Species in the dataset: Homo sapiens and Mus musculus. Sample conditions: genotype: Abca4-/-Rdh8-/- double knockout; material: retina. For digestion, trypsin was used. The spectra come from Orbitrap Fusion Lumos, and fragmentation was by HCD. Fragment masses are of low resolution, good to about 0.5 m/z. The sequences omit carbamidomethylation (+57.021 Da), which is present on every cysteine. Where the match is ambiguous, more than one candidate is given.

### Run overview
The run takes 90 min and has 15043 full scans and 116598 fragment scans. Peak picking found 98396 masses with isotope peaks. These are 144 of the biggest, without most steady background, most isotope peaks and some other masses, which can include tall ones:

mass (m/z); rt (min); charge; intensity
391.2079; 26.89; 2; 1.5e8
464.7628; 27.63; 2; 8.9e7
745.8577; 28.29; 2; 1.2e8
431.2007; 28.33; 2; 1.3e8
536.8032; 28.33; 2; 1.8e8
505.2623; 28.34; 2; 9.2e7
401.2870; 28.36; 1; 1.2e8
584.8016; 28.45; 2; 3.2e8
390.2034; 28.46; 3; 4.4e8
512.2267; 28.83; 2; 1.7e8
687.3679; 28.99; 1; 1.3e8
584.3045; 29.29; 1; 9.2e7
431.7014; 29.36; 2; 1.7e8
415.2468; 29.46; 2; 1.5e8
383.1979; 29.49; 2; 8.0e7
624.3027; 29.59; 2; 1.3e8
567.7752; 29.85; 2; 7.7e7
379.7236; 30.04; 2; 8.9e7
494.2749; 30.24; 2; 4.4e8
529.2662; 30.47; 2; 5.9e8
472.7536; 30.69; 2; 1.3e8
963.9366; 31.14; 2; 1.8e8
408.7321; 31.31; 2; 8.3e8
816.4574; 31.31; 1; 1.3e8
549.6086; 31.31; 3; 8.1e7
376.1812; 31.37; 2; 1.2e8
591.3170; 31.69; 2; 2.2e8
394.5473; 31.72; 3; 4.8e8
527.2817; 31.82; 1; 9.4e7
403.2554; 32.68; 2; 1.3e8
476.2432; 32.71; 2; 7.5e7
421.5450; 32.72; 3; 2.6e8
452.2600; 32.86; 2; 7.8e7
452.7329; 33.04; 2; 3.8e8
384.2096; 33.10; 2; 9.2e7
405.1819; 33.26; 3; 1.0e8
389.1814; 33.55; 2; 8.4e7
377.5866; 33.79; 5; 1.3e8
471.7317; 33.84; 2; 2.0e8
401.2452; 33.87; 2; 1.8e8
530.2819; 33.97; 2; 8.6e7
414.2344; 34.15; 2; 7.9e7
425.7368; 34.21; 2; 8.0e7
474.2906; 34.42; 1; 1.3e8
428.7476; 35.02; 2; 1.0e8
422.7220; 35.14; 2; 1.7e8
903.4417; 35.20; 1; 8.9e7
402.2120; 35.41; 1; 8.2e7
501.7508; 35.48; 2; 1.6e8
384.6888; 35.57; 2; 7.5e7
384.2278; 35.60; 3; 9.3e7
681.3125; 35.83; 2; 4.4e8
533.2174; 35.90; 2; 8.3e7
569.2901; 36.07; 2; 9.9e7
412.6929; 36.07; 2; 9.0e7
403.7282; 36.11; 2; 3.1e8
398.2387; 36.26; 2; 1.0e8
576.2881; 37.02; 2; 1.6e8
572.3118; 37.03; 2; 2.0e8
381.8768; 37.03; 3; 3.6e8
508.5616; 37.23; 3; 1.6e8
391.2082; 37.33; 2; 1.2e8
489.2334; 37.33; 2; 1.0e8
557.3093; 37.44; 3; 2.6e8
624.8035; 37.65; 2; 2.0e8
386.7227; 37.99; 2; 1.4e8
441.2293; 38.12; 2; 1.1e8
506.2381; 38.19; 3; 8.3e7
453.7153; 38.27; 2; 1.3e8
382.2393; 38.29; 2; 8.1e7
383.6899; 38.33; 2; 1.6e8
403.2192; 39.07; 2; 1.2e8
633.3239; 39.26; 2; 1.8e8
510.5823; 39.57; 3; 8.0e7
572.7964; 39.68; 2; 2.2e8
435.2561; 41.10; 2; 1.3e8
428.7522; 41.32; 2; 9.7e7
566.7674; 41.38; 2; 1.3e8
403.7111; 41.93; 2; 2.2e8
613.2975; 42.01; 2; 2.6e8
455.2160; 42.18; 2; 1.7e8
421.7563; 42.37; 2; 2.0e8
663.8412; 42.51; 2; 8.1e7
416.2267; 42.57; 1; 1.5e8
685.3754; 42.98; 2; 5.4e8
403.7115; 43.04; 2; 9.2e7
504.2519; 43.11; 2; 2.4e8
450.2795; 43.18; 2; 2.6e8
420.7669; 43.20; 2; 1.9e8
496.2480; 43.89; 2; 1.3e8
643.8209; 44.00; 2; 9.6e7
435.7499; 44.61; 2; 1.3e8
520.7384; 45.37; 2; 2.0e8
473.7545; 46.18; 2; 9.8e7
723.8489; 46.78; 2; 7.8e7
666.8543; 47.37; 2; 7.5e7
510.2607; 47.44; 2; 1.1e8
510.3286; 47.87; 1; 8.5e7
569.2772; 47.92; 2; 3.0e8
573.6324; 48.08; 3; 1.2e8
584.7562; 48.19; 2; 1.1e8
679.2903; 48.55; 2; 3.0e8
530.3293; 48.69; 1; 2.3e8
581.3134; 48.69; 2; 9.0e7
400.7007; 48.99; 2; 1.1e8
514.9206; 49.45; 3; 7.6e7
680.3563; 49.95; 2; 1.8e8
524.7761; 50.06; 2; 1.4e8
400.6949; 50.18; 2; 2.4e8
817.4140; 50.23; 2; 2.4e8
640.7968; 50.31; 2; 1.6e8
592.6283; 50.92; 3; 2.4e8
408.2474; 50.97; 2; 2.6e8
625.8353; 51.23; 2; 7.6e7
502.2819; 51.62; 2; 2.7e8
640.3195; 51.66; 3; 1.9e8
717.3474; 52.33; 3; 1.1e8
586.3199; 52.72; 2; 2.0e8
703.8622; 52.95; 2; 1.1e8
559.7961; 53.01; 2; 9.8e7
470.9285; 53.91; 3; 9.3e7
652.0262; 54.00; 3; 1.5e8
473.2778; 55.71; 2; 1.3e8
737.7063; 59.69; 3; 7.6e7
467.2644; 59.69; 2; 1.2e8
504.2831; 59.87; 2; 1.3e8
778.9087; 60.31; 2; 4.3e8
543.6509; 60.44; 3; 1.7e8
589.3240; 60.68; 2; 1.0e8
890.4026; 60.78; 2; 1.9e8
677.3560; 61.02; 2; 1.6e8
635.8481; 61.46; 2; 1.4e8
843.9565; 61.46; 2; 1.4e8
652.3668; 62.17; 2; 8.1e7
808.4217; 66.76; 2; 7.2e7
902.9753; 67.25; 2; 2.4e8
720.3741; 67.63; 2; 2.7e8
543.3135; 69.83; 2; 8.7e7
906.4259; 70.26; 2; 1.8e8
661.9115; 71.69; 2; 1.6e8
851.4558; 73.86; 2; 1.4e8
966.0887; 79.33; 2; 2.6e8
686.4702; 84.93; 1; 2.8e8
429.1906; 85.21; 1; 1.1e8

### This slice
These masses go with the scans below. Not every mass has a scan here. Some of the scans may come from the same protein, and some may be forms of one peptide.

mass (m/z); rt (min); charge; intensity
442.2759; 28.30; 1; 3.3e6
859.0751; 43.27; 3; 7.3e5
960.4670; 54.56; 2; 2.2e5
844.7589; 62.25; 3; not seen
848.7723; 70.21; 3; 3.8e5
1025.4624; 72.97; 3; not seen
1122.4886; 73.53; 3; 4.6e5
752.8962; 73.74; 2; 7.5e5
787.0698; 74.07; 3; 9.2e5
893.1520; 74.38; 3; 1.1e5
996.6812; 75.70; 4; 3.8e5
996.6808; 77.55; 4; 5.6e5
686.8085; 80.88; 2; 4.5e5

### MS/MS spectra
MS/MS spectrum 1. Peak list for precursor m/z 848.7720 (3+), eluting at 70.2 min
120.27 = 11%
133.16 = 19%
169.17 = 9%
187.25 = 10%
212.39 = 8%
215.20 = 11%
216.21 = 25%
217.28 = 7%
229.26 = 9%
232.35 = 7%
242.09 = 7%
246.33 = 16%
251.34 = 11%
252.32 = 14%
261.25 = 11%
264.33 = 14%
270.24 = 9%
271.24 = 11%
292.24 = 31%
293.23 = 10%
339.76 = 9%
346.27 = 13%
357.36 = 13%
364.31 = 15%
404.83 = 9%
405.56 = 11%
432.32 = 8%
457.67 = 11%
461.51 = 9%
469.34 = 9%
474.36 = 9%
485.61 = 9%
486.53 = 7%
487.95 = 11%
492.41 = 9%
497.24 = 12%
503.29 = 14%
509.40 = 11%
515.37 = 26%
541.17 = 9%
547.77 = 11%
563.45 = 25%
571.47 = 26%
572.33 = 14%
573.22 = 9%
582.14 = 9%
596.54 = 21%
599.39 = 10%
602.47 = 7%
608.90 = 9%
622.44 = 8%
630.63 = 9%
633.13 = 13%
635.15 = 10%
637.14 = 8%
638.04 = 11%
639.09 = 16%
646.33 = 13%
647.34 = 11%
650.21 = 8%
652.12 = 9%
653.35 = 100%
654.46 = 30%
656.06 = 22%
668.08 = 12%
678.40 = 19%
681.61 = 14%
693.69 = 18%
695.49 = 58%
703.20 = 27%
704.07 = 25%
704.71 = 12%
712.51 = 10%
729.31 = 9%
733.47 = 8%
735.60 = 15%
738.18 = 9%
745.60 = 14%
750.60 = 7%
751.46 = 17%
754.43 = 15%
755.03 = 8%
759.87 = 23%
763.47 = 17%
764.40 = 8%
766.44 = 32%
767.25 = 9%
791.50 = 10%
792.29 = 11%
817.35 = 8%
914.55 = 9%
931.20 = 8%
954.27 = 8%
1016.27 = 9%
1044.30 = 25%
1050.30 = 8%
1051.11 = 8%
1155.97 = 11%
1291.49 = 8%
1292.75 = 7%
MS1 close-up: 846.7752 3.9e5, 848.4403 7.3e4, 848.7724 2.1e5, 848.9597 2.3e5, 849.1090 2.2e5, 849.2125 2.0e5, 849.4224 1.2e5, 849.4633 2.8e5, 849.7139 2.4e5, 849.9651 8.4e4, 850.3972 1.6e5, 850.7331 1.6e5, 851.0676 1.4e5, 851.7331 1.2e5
Candidate: LHIAQDINQENLQLFLGSYNGR with an M+1 precursor, 70% or LHIAQDINQENLQ(deam)LFLGSYNGR, 5% or none of these, 25%
The extra dalton could be deamidation or an isotope peak.
From: Protein NDRG3 (Ndrg3, Q9QYF9), if the peptide is right
Assignments (top candidate): y2 at 232.35 | y3 at 346.27 | y4 at 509.40 | y6 at 653.35 | y7 at 766.44 | b3 at 364.31 | b5 at 563.45 | b6 at 678.40 | b6++ at 339.76 | b7 at 791.50 | b11++ at 639.09 | b12++ at 695.49 | y2-NH3 at 215.20 | b13-H2O++ at 750.60 | a7 at 763.47 | imm F at 120.27 | y6 isotope at 654.46 | y7 isotope at 767.25

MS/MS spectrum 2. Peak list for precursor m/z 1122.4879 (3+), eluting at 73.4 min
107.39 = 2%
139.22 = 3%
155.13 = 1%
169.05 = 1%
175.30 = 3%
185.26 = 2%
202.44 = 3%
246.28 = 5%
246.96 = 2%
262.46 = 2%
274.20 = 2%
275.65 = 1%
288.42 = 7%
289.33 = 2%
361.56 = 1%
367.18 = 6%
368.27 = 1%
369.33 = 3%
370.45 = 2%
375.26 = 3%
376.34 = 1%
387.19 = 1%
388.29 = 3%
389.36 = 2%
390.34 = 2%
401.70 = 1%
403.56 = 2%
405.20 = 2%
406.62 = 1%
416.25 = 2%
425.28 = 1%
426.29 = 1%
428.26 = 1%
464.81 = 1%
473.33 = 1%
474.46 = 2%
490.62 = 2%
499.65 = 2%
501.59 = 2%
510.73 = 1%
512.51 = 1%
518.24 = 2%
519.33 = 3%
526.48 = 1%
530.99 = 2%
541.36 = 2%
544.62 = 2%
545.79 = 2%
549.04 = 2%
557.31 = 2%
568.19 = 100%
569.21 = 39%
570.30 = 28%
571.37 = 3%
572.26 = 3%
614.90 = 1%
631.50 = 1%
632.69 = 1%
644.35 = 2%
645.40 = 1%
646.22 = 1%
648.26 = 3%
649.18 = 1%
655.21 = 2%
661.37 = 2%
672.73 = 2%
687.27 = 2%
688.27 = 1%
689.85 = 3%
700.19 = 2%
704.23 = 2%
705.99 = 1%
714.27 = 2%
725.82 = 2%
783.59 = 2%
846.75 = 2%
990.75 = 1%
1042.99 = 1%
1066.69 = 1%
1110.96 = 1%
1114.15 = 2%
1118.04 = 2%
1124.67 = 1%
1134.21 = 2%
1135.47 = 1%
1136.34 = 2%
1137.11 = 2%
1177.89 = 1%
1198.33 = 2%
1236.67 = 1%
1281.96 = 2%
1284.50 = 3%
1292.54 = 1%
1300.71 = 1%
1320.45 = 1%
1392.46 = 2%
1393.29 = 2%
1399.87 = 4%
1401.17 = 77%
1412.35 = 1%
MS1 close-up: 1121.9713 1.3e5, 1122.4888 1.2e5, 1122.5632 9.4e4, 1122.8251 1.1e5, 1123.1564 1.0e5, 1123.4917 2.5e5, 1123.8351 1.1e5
Candidate: DECNMENAENGEAK(carb)IM(ox)EAPIPKMEAEEVK, 15% or DECNM(ox)ENAENGEAK(carb)IMEAPIPKMEAEEVK, 15% or none of these, 70%
Positional isomers that this scan does not fully resolve.
From: High mobility group nucleosome-binding domain-containing protein 5 (Hmgn5, Q9JL35), if the peptide is right
Assignments (top candidate): y2 at 246.28 | y3 at 375.26 | y5++ at 288.42 | b4 at 519.33 | y5-H2O at 557.31

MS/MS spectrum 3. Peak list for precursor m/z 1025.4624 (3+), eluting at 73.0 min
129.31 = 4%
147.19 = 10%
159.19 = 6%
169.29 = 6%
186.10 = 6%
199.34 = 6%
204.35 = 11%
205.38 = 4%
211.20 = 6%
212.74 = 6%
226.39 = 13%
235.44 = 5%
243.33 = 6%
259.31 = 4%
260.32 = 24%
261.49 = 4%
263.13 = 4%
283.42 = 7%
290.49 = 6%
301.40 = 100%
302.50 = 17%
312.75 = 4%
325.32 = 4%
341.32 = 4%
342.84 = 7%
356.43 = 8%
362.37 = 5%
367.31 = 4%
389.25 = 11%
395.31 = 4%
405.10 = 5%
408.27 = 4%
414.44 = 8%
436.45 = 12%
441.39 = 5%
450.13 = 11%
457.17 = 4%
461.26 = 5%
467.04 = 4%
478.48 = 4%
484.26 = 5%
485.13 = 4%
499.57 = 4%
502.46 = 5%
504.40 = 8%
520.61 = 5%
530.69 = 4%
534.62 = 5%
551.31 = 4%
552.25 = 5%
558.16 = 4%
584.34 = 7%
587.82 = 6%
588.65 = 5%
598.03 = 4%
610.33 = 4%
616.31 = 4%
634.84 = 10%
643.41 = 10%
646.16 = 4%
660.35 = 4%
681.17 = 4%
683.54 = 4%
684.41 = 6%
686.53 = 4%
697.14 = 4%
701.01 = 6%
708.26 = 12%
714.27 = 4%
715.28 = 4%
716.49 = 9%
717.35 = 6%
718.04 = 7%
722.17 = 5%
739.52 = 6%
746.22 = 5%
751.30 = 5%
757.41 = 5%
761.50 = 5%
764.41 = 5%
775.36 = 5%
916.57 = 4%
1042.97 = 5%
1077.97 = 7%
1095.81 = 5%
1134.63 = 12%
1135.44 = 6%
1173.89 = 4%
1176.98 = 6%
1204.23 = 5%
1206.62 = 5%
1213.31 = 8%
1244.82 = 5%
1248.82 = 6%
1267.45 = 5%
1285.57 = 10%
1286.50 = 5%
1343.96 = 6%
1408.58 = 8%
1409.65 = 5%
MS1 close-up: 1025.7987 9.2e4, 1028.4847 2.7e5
Candidate: VCEDFGVIATFDPKPIPGNWDGAGCHTN, 35% or none of these, 65%
From: Glutamine synthetase (Glul, P15105) (or a close relative), if the peptide is right
Assignments: y7 at 716.49 | y12 at 1285.57 | y12++ at 643.41 | y21++ at 1134.63 | b2 at 260.32 | b3 at 389.25 | b4 at 504.40 | b6 at 708.26 | imm W at 159.19

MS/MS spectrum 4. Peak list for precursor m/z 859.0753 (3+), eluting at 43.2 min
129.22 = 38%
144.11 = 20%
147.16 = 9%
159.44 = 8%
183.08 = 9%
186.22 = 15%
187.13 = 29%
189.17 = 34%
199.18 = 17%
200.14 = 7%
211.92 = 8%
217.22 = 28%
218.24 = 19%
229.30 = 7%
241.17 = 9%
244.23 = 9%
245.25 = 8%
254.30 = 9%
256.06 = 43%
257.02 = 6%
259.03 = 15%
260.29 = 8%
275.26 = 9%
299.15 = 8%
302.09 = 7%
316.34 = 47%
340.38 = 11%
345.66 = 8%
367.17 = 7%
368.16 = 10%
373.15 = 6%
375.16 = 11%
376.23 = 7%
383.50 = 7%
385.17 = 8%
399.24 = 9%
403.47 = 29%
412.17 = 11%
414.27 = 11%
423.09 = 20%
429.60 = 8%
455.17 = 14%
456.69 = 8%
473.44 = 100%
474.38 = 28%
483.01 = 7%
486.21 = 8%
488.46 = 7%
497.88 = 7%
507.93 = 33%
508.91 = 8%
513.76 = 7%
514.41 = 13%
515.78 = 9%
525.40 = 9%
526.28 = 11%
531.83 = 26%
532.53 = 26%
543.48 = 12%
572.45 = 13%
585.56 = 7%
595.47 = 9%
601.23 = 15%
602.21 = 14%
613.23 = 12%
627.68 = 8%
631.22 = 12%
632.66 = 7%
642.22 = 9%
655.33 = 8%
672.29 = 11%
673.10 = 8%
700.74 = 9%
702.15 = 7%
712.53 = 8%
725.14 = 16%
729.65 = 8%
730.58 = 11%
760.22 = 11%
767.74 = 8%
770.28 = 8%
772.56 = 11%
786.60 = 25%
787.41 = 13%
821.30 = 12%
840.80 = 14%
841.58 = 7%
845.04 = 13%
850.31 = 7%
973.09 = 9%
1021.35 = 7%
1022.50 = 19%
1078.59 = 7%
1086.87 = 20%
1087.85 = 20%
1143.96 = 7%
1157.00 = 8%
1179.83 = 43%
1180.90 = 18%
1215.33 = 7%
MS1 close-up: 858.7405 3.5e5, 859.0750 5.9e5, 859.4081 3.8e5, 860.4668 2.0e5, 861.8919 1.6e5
Candidate: DTGEEVEDGKIEEEGLNEKPGTAK with an M+1 precursor, 70% or DTGEEVEDGKIEEEGLN(deam)EKPGTAK, 15% or none of these, 15%
The extra dalton could be deamidation or an isotope peak.
From: High mobility group nucleosome-binding domain-containing protein 5 (Hmgn5, Q9JL35)
Assignments (top candidate): y1 at 147.16 | y5 at 473.44 | y7 at 730.58 | y8++ at 423.09 | y10++ at 507.93 | y11++ at 572.45 | y19++ at 1022.50 | y20++ at 1086.87 | y20+++ at 725.14 | y22++ at 1179.83 | b2 at 217.22 | b6 at 631.22 | b6++ at 316.34 | b7 at 760.22 | y1-H2O at 129.22 | y7-H2O at 712.53 | b2-H2O at 199.18 | b4-H2O at 385.17 | a2 at 189.17 | y5 isotope at 474.38

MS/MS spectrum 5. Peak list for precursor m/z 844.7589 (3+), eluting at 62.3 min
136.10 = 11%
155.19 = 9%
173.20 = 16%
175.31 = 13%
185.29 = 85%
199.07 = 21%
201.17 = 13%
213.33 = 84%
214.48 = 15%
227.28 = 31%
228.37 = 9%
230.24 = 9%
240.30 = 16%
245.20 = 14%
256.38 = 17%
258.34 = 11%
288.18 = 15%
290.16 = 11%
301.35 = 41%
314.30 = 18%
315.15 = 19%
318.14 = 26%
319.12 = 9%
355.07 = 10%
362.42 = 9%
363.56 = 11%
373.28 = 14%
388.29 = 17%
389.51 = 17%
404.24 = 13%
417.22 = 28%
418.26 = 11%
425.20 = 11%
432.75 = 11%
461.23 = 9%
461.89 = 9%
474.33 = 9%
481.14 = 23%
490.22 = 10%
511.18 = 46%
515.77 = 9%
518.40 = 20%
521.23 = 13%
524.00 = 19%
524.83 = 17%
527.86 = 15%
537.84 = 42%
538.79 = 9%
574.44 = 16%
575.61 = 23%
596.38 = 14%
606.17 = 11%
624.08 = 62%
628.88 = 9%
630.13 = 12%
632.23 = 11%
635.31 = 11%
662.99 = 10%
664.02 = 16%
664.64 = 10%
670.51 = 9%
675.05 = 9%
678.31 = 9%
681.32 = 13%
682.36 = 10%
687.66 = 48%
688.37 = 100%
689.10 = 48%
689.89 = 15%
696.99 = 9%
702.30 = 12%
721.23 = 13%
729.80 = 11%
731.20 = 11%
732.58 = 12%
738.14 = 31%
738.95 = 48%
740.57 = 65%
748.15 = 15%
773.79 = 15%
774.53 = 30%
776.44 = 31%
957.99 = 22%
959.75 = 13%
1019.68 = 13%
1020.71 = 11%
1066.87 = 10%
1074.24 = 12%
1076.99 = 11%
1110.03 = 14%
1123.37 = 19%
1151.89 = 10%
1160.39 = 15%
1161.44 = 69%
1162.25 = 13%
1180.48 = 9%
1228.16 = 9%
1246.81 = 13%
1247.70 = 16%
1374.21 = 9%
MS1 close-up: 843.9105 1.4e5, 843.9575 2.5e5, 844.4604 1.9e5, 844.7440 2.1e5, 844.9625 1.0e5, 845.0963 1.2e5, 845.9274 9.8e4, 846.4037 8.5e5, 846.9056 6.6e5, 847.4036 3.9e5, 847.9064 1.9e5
Candidate: VIPSQEHLDGPLPEPFSN(deam)GEIQK, 70% or VIPSQEHLDGPLPEPFSNGEIQ(deam)K, 25%
Positional isomers that this scan does not fully resolve.
From: Na(+)/H(+) exchange regulatory cofactor NHE-RF1 (Nherf1, P70441)
Assignments (top candidate): y3 at 388.29 | y5 at 574.44 | y6 at 689.10 | y7 at 776.44 | y9++ at 511.18 | y11 at 1246.81 | y11++ at 624.08 | b2 at 213.33 | b9 at 1019.68 | a2 at 185.29 | y21+++ or b7-NH3 at 774.53

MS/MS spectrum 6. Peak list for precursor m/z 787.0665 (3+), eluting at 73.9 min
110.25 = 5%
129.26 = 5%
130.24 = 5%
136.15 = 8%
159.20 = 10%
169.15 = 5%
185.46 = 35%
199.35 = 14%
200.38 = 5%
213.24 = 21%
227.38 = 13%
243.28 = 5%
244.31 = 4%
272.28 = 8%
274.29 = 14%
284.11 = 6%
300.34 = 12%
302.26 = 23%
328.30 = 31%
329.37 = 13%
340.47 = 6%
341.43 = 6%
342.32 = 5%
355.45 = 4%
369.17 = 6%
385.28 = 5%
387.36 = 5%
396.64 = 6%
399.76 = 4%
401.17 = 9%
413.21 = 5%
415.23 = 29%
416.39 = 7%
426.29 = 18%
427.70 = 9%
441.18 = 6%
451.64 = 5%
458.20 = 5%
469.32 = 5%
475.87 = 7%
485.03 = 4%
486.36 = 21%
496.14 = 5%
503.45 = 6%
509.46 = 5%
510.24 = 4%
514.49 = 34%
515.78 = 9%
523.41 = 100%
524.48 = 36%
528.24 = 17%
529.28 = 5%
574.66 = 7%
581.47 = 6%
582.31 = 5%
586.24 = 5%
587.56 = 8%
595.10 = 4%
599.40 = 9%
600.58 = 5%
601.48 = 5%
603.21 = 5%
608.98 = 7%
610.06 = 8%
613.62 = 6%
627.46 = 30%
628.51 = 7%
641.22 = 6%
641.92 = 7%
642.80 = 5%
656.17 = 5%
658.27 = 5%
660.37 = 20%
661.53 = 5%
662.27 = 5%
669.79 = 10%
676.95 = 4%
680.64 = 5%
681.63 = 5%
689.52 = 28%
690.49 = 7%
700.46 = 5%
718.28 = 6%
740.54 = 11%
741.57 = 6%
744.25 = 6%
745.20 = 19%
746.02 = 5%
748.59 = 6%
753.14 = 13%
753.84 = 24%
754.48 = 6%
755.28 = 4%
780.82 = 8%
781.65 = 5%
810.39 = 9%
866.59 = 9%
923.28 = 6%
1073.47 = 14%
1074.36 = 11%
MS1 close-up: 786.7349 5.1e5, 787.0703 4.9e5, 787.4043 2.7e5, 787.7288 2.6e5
Candidate: LVDWIILQCAEDIEHPPPGR with an M+1 precursor, 55% or LVDWIILQ(deam)CAEDIEHPPPGR, 35%
The extra dalton could be deamidation or an isotope peak.
From: Transgelin-3 (Tagln3, Q9R1Q8)
Assignments (top candidate): y4 at 426.29 | y5 at 523.41 | y6 at 660.37 | y12++ at 689.52 | y13++ at 753.84 | y15++ at 866.59 | y18++ at 1073.47 | b2 at 213.24 | b3 at 328.30 | b4 at 514.49 | b5 at 627.46 | b6 at 740.54 | a2 at 185.46 | a3 at 300.34 | a4 at 486.36 | precursor-H2O+++ at 780.82 | imm H at 110.25 | imm W at 159.20 | y5 isotope at 524.48 | b5 isotope at 628.51 | y6 isotope at 661.53 | b6 isotope at 741.57

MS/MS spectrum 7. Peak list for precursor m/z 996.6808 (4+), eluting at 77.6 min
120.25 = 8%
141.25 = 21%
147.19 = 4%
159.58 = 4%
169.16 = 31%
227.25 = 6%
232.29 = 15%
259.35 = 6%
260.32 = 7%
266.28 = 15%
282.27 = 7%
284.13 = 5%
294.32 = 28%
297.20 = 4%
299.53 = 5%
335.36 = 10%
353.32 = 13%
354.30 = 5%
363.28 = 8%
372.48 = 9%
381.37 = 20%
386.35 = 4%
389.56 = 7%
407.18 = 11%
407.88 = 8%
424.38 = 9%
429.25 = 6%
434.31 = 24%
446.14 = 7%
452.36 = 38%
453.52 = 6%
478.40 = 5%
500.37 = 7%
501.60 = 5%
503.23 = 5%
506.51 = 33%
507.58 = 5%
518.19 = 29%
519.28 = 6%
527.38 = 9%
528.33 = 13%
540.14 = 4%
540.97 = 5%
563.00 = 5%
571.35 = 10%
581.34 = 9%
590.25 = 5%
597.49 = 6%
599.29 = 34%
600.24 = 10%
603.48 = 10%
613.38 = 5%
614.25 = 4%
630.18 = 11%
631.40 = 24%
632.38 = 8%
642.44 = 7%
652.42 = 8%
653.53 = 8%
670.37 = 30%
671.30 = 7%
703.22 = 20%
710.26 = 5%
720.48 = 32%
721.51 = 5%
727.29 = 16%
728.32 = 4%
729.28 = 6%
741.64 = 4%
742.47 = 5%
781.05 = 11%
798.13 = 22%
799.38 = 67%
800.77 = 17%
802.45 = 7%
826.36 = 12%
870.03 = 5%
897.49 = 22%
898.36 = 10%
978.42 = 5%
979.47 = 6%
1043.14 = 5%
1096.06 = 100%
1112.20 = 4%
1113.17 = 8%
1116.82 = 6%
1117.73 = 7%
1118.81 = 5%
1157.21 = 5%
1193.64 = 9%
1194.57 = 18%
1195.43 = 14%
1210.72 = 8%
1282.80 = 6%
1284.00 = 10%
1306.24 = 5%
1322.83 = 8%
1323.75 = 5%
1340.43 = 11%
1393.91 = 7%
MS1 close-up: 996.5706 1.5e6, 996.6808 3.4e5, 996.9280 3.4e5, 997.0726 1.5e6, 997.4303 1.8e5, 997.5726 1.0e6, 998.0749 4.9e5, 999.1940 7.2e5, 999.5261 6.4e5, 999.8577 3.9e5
Candidate: CVEELPEWNFDGSSTFQSEGSN(deam)SDM(ox)YLHPVAMFR, 70% or CVEELPEWNFDGSSTFQSEGSNSDM(ox)YLHPVAMFR with an M+1 precursor, 10% or none of these, 20%
The extra dalton could be deamidation or an isotope peak.
From: Glutamine synthetase (Glul, P15105), if the peptide is right
Assignments (top candidate): y6 at 720.48 | y13++ at 799.38 | y17++ at 979.47 | y17+++ at 653.53 | b2 at 260.32 | b4 at 518.19 | b5 at 631.40 | y4-H2O at 506.51 | b5-H2O at 613.38 | a2 at 232.29 | imm F at 120.25 | y4-H2O isotope at 507.58 | b4 isotope at 519.28 | b5 isotope at 632.38 | y6 isotope at 721.51

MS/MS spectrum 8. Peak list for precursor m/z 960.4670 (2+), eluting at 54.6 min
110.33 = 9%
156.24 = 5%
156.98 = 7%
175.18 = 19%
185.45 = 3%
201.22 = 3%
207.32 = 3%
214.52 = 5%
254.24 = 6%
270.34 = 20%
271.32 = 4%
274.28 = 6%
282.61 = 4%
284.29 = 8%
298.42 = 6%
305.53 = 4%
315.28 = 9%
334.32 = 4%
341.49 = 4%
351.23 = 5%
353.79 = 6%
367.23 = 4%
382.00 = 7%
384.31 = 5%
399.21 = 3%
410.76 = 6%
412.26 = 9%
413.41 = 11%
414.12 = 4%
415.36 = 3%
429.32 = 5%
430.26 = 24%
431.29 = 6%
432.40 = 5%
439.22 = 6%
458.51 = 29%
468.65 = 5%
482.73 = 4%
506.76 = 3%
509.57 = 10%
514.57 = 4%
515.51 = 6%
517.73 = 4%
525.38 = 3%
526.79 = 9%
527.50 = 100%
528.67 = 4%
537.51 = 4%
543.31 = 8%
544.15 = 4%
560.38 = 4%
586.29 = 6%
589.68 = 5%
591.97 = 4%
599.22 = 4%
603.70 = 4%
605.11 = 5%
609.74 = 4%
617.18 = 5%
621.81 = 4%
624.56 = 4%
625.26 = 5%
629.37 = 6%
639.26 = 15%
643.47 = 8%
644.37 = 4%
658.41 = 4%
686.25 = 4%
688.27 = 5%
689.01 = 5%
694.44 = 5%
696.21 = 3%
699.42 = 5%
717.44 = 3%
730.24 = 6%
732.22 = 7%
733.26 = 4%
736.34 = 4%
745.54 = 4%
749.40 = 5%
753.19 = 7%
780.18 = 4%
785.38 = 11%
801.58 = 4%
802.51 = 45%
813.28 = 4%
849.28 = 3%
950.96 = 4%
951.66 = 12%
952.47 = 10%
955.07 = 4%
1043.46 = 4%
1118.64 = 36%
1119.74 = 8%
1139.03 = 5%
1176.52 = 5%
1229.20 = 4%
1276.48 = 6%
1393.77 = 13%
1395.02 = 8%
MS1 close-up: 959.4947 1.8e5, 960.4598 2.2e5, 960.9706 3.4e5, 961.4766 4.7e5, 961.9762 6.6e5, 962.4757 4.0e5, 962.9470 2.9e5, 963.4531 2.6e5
Candidate: RPSAN(deam)CDPYAVTEAIVR, 98%
From: Glutamine synthetase (Glul, P15105)
Assignments: y1 at 175.18 | y2 at 274.28 | y4 at 458.51 | y10 at 1118.64 | y12 at 1393.77 | b2 at 254.24 | b4 at 412.26 | b5 at 527.50 | b7 at 802.51 | b7-NH3 at 785.38 | a4 at 384.31 | precursor-H2O++ at 951.66 | b5 isotope at 528.67 | y10 isotope at 1119.74

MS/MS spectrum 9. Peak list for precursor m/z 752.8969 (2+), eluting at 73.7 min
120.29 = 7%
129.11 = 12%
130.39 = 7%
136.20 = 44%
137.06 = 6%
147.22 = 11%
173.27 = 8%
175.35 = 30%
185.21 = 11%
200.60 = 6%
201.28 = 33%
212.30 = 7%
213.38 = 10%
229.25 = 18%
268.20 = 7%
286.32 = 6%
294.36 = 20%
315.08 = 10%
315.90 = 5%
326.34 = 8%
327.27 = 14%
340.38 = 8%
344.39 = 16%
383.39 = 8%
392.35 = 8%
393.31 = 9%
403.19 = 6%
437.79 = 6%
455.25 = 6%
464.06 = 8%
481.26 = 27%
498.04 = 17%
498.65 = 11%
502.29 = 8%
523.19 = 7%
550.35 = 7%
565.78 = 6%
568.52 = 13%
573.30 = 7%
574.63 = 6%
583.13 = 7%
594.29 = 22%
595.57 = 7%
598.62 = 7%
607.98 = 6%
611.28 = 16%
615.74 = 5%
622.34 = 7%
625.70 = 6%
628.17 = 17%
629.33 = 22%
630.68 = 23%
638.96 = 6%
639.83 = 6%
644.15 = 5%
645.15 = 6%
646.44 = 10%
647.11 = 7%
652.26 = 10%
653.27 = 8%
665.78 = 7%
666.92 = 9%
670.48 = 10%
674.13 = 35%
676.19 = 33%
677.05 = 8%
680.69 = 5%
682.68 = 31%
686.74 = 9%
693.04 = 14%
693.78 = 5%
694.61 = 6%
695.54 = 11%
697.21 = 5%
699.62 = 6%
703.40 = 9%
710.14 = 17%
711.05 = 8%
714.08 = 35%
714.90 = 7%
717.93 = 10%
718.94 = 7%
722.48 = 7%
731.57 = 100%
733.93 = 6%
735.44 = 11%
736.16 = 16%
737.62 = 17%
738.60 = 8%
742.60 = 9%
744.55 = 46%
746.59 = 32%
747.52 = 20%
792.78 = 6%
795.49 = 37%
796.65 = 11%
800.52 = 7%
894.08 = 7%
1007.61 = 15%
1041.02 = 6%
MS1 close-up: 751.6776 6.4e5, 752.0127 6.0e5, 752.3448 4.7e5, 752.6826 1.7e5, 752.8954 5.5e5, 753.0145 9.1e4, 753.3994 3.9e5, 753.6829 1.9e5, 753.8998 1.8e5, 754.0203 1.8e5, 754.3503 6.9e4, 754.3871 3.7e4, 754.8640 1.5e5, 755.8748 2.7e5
Candidate: DPNK(carb)LVLCEVFK, 85% or none of these, 15%
From: Glutamine synthetase (Glul, P15105)
Assignments: y1 at 147.22 | y2 at 294.36 | y3 at 393.31 | y6 at 795.49 | y8 at 1007.61 | y11++ at 695.54 | b3 at 327.27 | b4 at 498.04 | b5 at 611.28 | y1-H2O at 129.11 | b4-NH3 at 481.26 | b5-NH3 at 594.29 | a2 at 185.21 | imm F at 120.29 | y6 isotope at 796.65

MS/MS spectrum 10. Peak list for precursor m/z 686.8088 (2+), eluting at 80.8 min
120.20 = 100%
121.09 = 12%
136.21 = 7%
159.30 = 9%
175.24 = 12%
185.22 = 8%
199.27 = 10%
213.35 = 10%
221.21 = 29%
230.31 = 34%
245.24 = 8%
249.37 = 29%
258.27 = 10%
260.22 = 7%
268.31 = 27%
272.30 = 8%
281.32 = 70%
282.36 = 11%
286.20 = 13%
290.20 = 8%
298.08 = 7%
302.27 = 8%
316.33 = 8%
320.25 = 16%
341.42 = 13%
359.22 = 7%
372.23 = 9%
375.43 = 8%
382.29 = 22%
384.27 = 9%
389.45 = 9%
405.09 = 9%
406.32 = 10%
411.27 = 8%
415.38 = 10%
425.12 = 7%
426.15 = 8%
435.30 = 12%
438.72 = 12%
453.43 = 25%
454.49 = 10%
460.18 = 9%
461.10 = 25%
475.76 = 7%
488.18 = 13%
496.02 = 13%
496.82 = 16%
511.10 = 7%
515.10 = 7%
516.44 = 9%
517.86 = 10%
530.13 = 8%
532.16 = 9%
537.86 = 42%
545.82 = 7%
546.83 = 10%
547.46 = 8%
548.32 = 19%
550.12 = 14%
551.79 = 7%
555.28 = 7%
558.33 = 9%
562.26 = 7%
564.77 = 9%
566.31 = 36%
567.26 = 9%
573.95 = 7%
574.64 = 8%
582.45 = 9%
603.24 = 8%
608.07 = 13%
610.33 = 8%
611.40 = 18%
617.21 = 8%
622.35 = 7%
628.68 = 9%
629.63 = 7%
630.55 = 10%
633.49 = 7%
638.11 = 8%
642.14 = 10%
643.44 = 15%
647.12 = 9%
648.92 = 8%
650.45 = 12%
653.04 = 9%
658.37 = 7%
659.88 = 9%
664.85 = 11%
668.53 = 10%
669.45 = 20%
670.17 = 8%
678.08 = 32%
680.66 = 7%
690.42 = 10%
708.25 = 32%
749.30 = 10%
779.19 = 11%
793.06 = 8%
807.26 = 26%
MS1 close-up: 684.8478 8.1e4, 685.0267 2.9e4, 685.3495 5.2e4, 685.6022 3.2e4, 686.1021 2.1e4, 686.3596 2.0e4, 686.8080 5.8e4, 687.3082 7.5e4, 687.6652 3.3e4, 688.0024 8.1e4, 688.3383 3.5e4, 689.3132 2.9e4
Candidate: VCEDFGVIATFD, 99%
From: Glutamine synthetase (Glul, P15105)
Assignments: y2 at 281.32 | y3 at 382.29 | y4 at 453.43 | y5 at 566.31 | b2 at 260.22 | b6 at 708.25 | b7 at 807.26 | b5-H2O at 633.49 | b6-H2O at 690.42 | precursor-H2O++ at 678.08 | imm F at 120.20 | y4 isotope at 454.49 | y5 isotope at 567.26

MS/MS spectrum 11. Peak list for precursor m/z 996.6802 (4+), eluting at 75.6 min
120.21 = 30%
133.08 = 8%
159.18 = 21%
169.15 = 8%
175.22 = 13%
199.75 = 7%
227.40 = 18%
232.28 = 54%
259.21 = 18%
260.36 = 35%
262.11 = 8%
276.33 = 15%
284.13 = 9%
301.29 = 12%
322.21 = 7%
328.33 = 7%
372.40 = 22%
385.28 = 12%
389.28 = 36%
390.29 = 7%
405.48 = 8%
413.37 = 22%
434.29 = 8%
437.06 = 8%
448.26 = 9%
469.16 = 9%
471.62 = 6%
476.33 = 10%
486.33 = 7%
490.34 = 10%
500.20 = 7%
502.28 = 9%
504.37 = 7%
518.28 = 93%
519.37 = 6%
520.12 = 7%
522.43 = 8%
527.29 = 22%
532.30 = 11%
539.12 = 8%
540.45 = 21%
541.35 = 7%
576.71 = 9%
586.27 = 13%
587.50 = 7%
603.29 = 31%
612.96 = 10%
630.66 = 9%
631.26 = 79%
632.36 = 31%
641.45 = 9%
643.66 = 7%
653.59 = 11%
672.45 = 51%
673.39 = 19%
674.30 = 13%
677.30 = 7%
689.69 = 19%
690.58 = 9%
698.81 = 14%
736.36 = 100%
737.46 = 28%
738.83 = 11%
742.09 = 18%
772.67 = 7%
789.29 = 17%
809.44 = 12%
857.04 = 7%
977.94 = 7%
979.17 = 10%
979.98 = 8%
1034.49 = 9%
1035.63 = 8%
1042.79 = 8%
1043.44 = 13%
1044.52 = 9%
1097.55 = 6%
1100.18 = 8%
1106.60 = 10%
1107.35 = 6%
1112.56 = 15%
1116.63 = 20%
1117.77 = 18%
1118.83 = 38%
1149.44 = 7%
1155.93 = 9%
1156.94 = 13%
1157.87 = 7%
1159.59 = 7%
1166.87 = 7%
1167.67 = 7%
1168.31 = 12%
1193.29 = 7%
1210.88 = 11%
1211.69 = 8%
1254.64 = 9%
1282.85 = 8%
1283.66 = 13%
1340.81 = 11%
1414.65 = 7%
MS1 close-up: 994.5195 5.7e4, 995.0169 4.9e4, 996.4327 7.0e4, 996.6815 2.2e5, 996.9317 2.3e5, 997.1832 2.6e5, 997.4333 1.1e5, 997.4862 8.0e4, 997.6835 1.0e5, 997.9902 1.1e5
Candidate: CVEELPEWNFDGSSTFQSEGSNSDMYLHPVAM(ox)FR with an M+1 precursor, 65% or CVEELPEWNFDGSSTFQSEGSN(deam)SDMYLHPVAM(ox)FR, 10% or CVEELPEWNFDGSSTFQ(deam)SEGSNSDMYLHPVAM(ox)FR, 5% or none of these, 20%
From: Glutamine synthetase (Glul, P15105), if the peptide is right
Assignments (top candidate): y1 at 175.22 | y2 at 322.21 | y3 at 469.16 | y4 at 540.45 | y6 at 736.36 | y12++ at 742.09 | y17++ at 979.17 | y19++ at 1116.63 | y21++ at 1210.88 | y23++ at 1282.85 | b2 at 260.36 | b3 at 389.28 | b4 at 518.28 | b5 at 631.26 | b4-H2O at 500.20 | a1 at 133.08 | a2 at 232.28 | a4 at 490.34 | b8 or y18++ at 1043.44 | imm F at 120.21 | imm W at 159.18 | b3 isotope at 390.29 | b4 isotope at 519.37 | y4 isotope at 541.35 | b5 isotope at 632.36 | y6 isotope at 737.46

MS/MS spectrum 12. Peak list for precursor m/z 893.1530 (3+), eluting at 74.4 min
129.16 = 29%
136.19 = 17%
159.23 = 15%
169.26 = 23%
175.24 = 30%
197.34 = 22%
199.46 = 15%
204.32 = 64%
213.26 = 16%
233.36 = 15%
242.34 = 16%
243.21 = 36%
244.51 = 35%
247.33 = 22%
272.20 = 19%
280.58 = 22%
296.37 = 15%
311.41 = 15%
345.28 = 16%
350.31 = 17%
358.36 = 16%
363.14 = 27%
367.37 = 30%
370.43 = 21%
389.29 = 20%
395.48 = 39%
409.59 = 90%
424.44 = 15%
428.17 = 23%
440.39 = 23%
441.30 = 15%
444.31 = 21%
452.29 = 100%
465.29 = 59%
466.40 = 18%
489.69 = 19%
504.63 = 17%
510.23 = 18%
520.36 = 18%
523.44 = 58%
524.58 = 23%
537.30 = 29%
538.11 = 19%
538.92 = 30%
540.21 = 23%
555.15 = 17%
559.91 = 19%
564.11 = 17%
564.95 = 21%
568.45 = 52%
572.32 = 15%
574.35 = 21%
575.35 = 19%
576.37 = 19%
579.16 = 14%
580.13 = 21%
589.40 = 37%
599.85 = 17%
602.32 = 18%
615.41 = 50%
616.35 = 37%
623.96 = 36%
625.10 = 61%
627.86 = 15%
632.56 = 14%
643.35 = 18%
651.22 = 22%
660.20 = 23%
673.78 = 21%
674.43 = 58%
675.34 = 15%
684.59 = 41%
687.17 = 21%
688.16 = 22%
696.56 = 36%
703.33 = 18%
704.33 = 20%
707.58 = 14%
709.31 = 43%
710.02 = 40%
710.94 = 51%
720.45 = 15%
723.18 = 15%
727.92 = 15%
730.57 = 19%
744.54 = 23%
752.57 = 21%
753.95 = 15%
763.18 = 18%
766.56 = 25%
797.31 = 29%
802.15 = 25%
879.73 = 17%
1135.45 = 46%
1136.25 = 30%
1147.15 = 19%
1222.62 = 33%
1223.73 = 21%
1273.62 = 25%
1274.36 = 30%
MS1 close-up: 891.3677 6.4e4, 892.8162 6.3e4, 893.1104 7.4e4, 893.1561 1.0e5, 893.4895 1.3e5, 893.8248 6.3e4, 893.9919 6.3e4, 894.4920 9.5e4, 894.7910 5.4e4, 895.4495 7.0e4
Candidate: MQLHGIAQPVTAVALAATSLQADKEI with an M+1 precursor, 65% or MQ(deam)LHGIAQPVTAVALAATSLQADKEI, 15% or MQLHGIAQPVTAVALAATSLQ(deam)ADKEI, 5% or none of these, 15%
From: GA-binding protein alpha chain (Gabpa, Q00422)
Assignments (top candidate): y3 at 389.29 | y6 at 703.33 | y8++ at 452.29 | b4 at 510.23 | b8++ at 440.39 | b13++ at 673.78 | b14++ at 709.31 | a3 at 345.28 | y25++ or b25++ at 1273.62

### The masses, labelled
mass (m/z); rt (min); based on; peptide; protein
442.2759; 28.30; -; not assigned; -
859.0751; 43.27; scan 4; DTGEEVEDGKIEEEGLNEKPGTAK with an M+1 precursor (uncertain); Hmgn5
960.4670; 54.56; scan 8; RPSAN(deam)CDPYAVTEAIVR; Glul
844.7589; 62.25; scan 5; VIPSQEHLDGPLPEPFSN(deam)GEIQK (site uncertain); Nherf1
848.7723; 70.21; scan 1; LHIAQDINQENLQLFLGSYNGR with an M+1 precursor (uncertain); Ndrg3, if the peptide is right
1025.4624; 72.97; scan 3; VCEDFGVIATFDPKPIPGNWDGAGCHTN (only a guess); Glul (or a close relative), if the peptide is right
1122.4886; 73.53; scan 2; DECNMENAENGEAK(carb)IM(ox)EAPIPKMEAEEVK (only a guess); Hmgn5, if the peptide is right
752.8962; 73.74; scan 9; DPNK(carb)LVLCEVFK; Glul
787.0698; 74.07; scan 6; LVDWIILQCAEDIEHPPPGR with an M+1 precursor (uncertain); Tagln3
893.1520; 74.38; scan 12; MQLHGIAQPVTAVALAATSLQADKEI with an M+1 precursor (modification uncertain); Gabpa
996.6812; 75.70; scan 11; CVEELPEWNFDGSSTFQSEGSNSDMYLHPVAM(ox)FR with an M+1 precursor (uncertain); Glul, if the peptide is right
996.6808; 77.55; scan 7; CVEELPEWNFDGSSTFQSEGSN(deam)SDM(ox)YLHPVAMFR (uncertain); Glul, if the peptide is right
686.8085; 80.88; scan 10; VCEDFGVIATFD; Glul

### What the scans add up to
- Scans 8, 9 and 10: 3 peptides of Glutamine synthetase (Glul, P15105). These scans cover residues 92-103, 228-239 and 341-357 of its 373 residues. Scans 3, 7 and 11 may belong here too.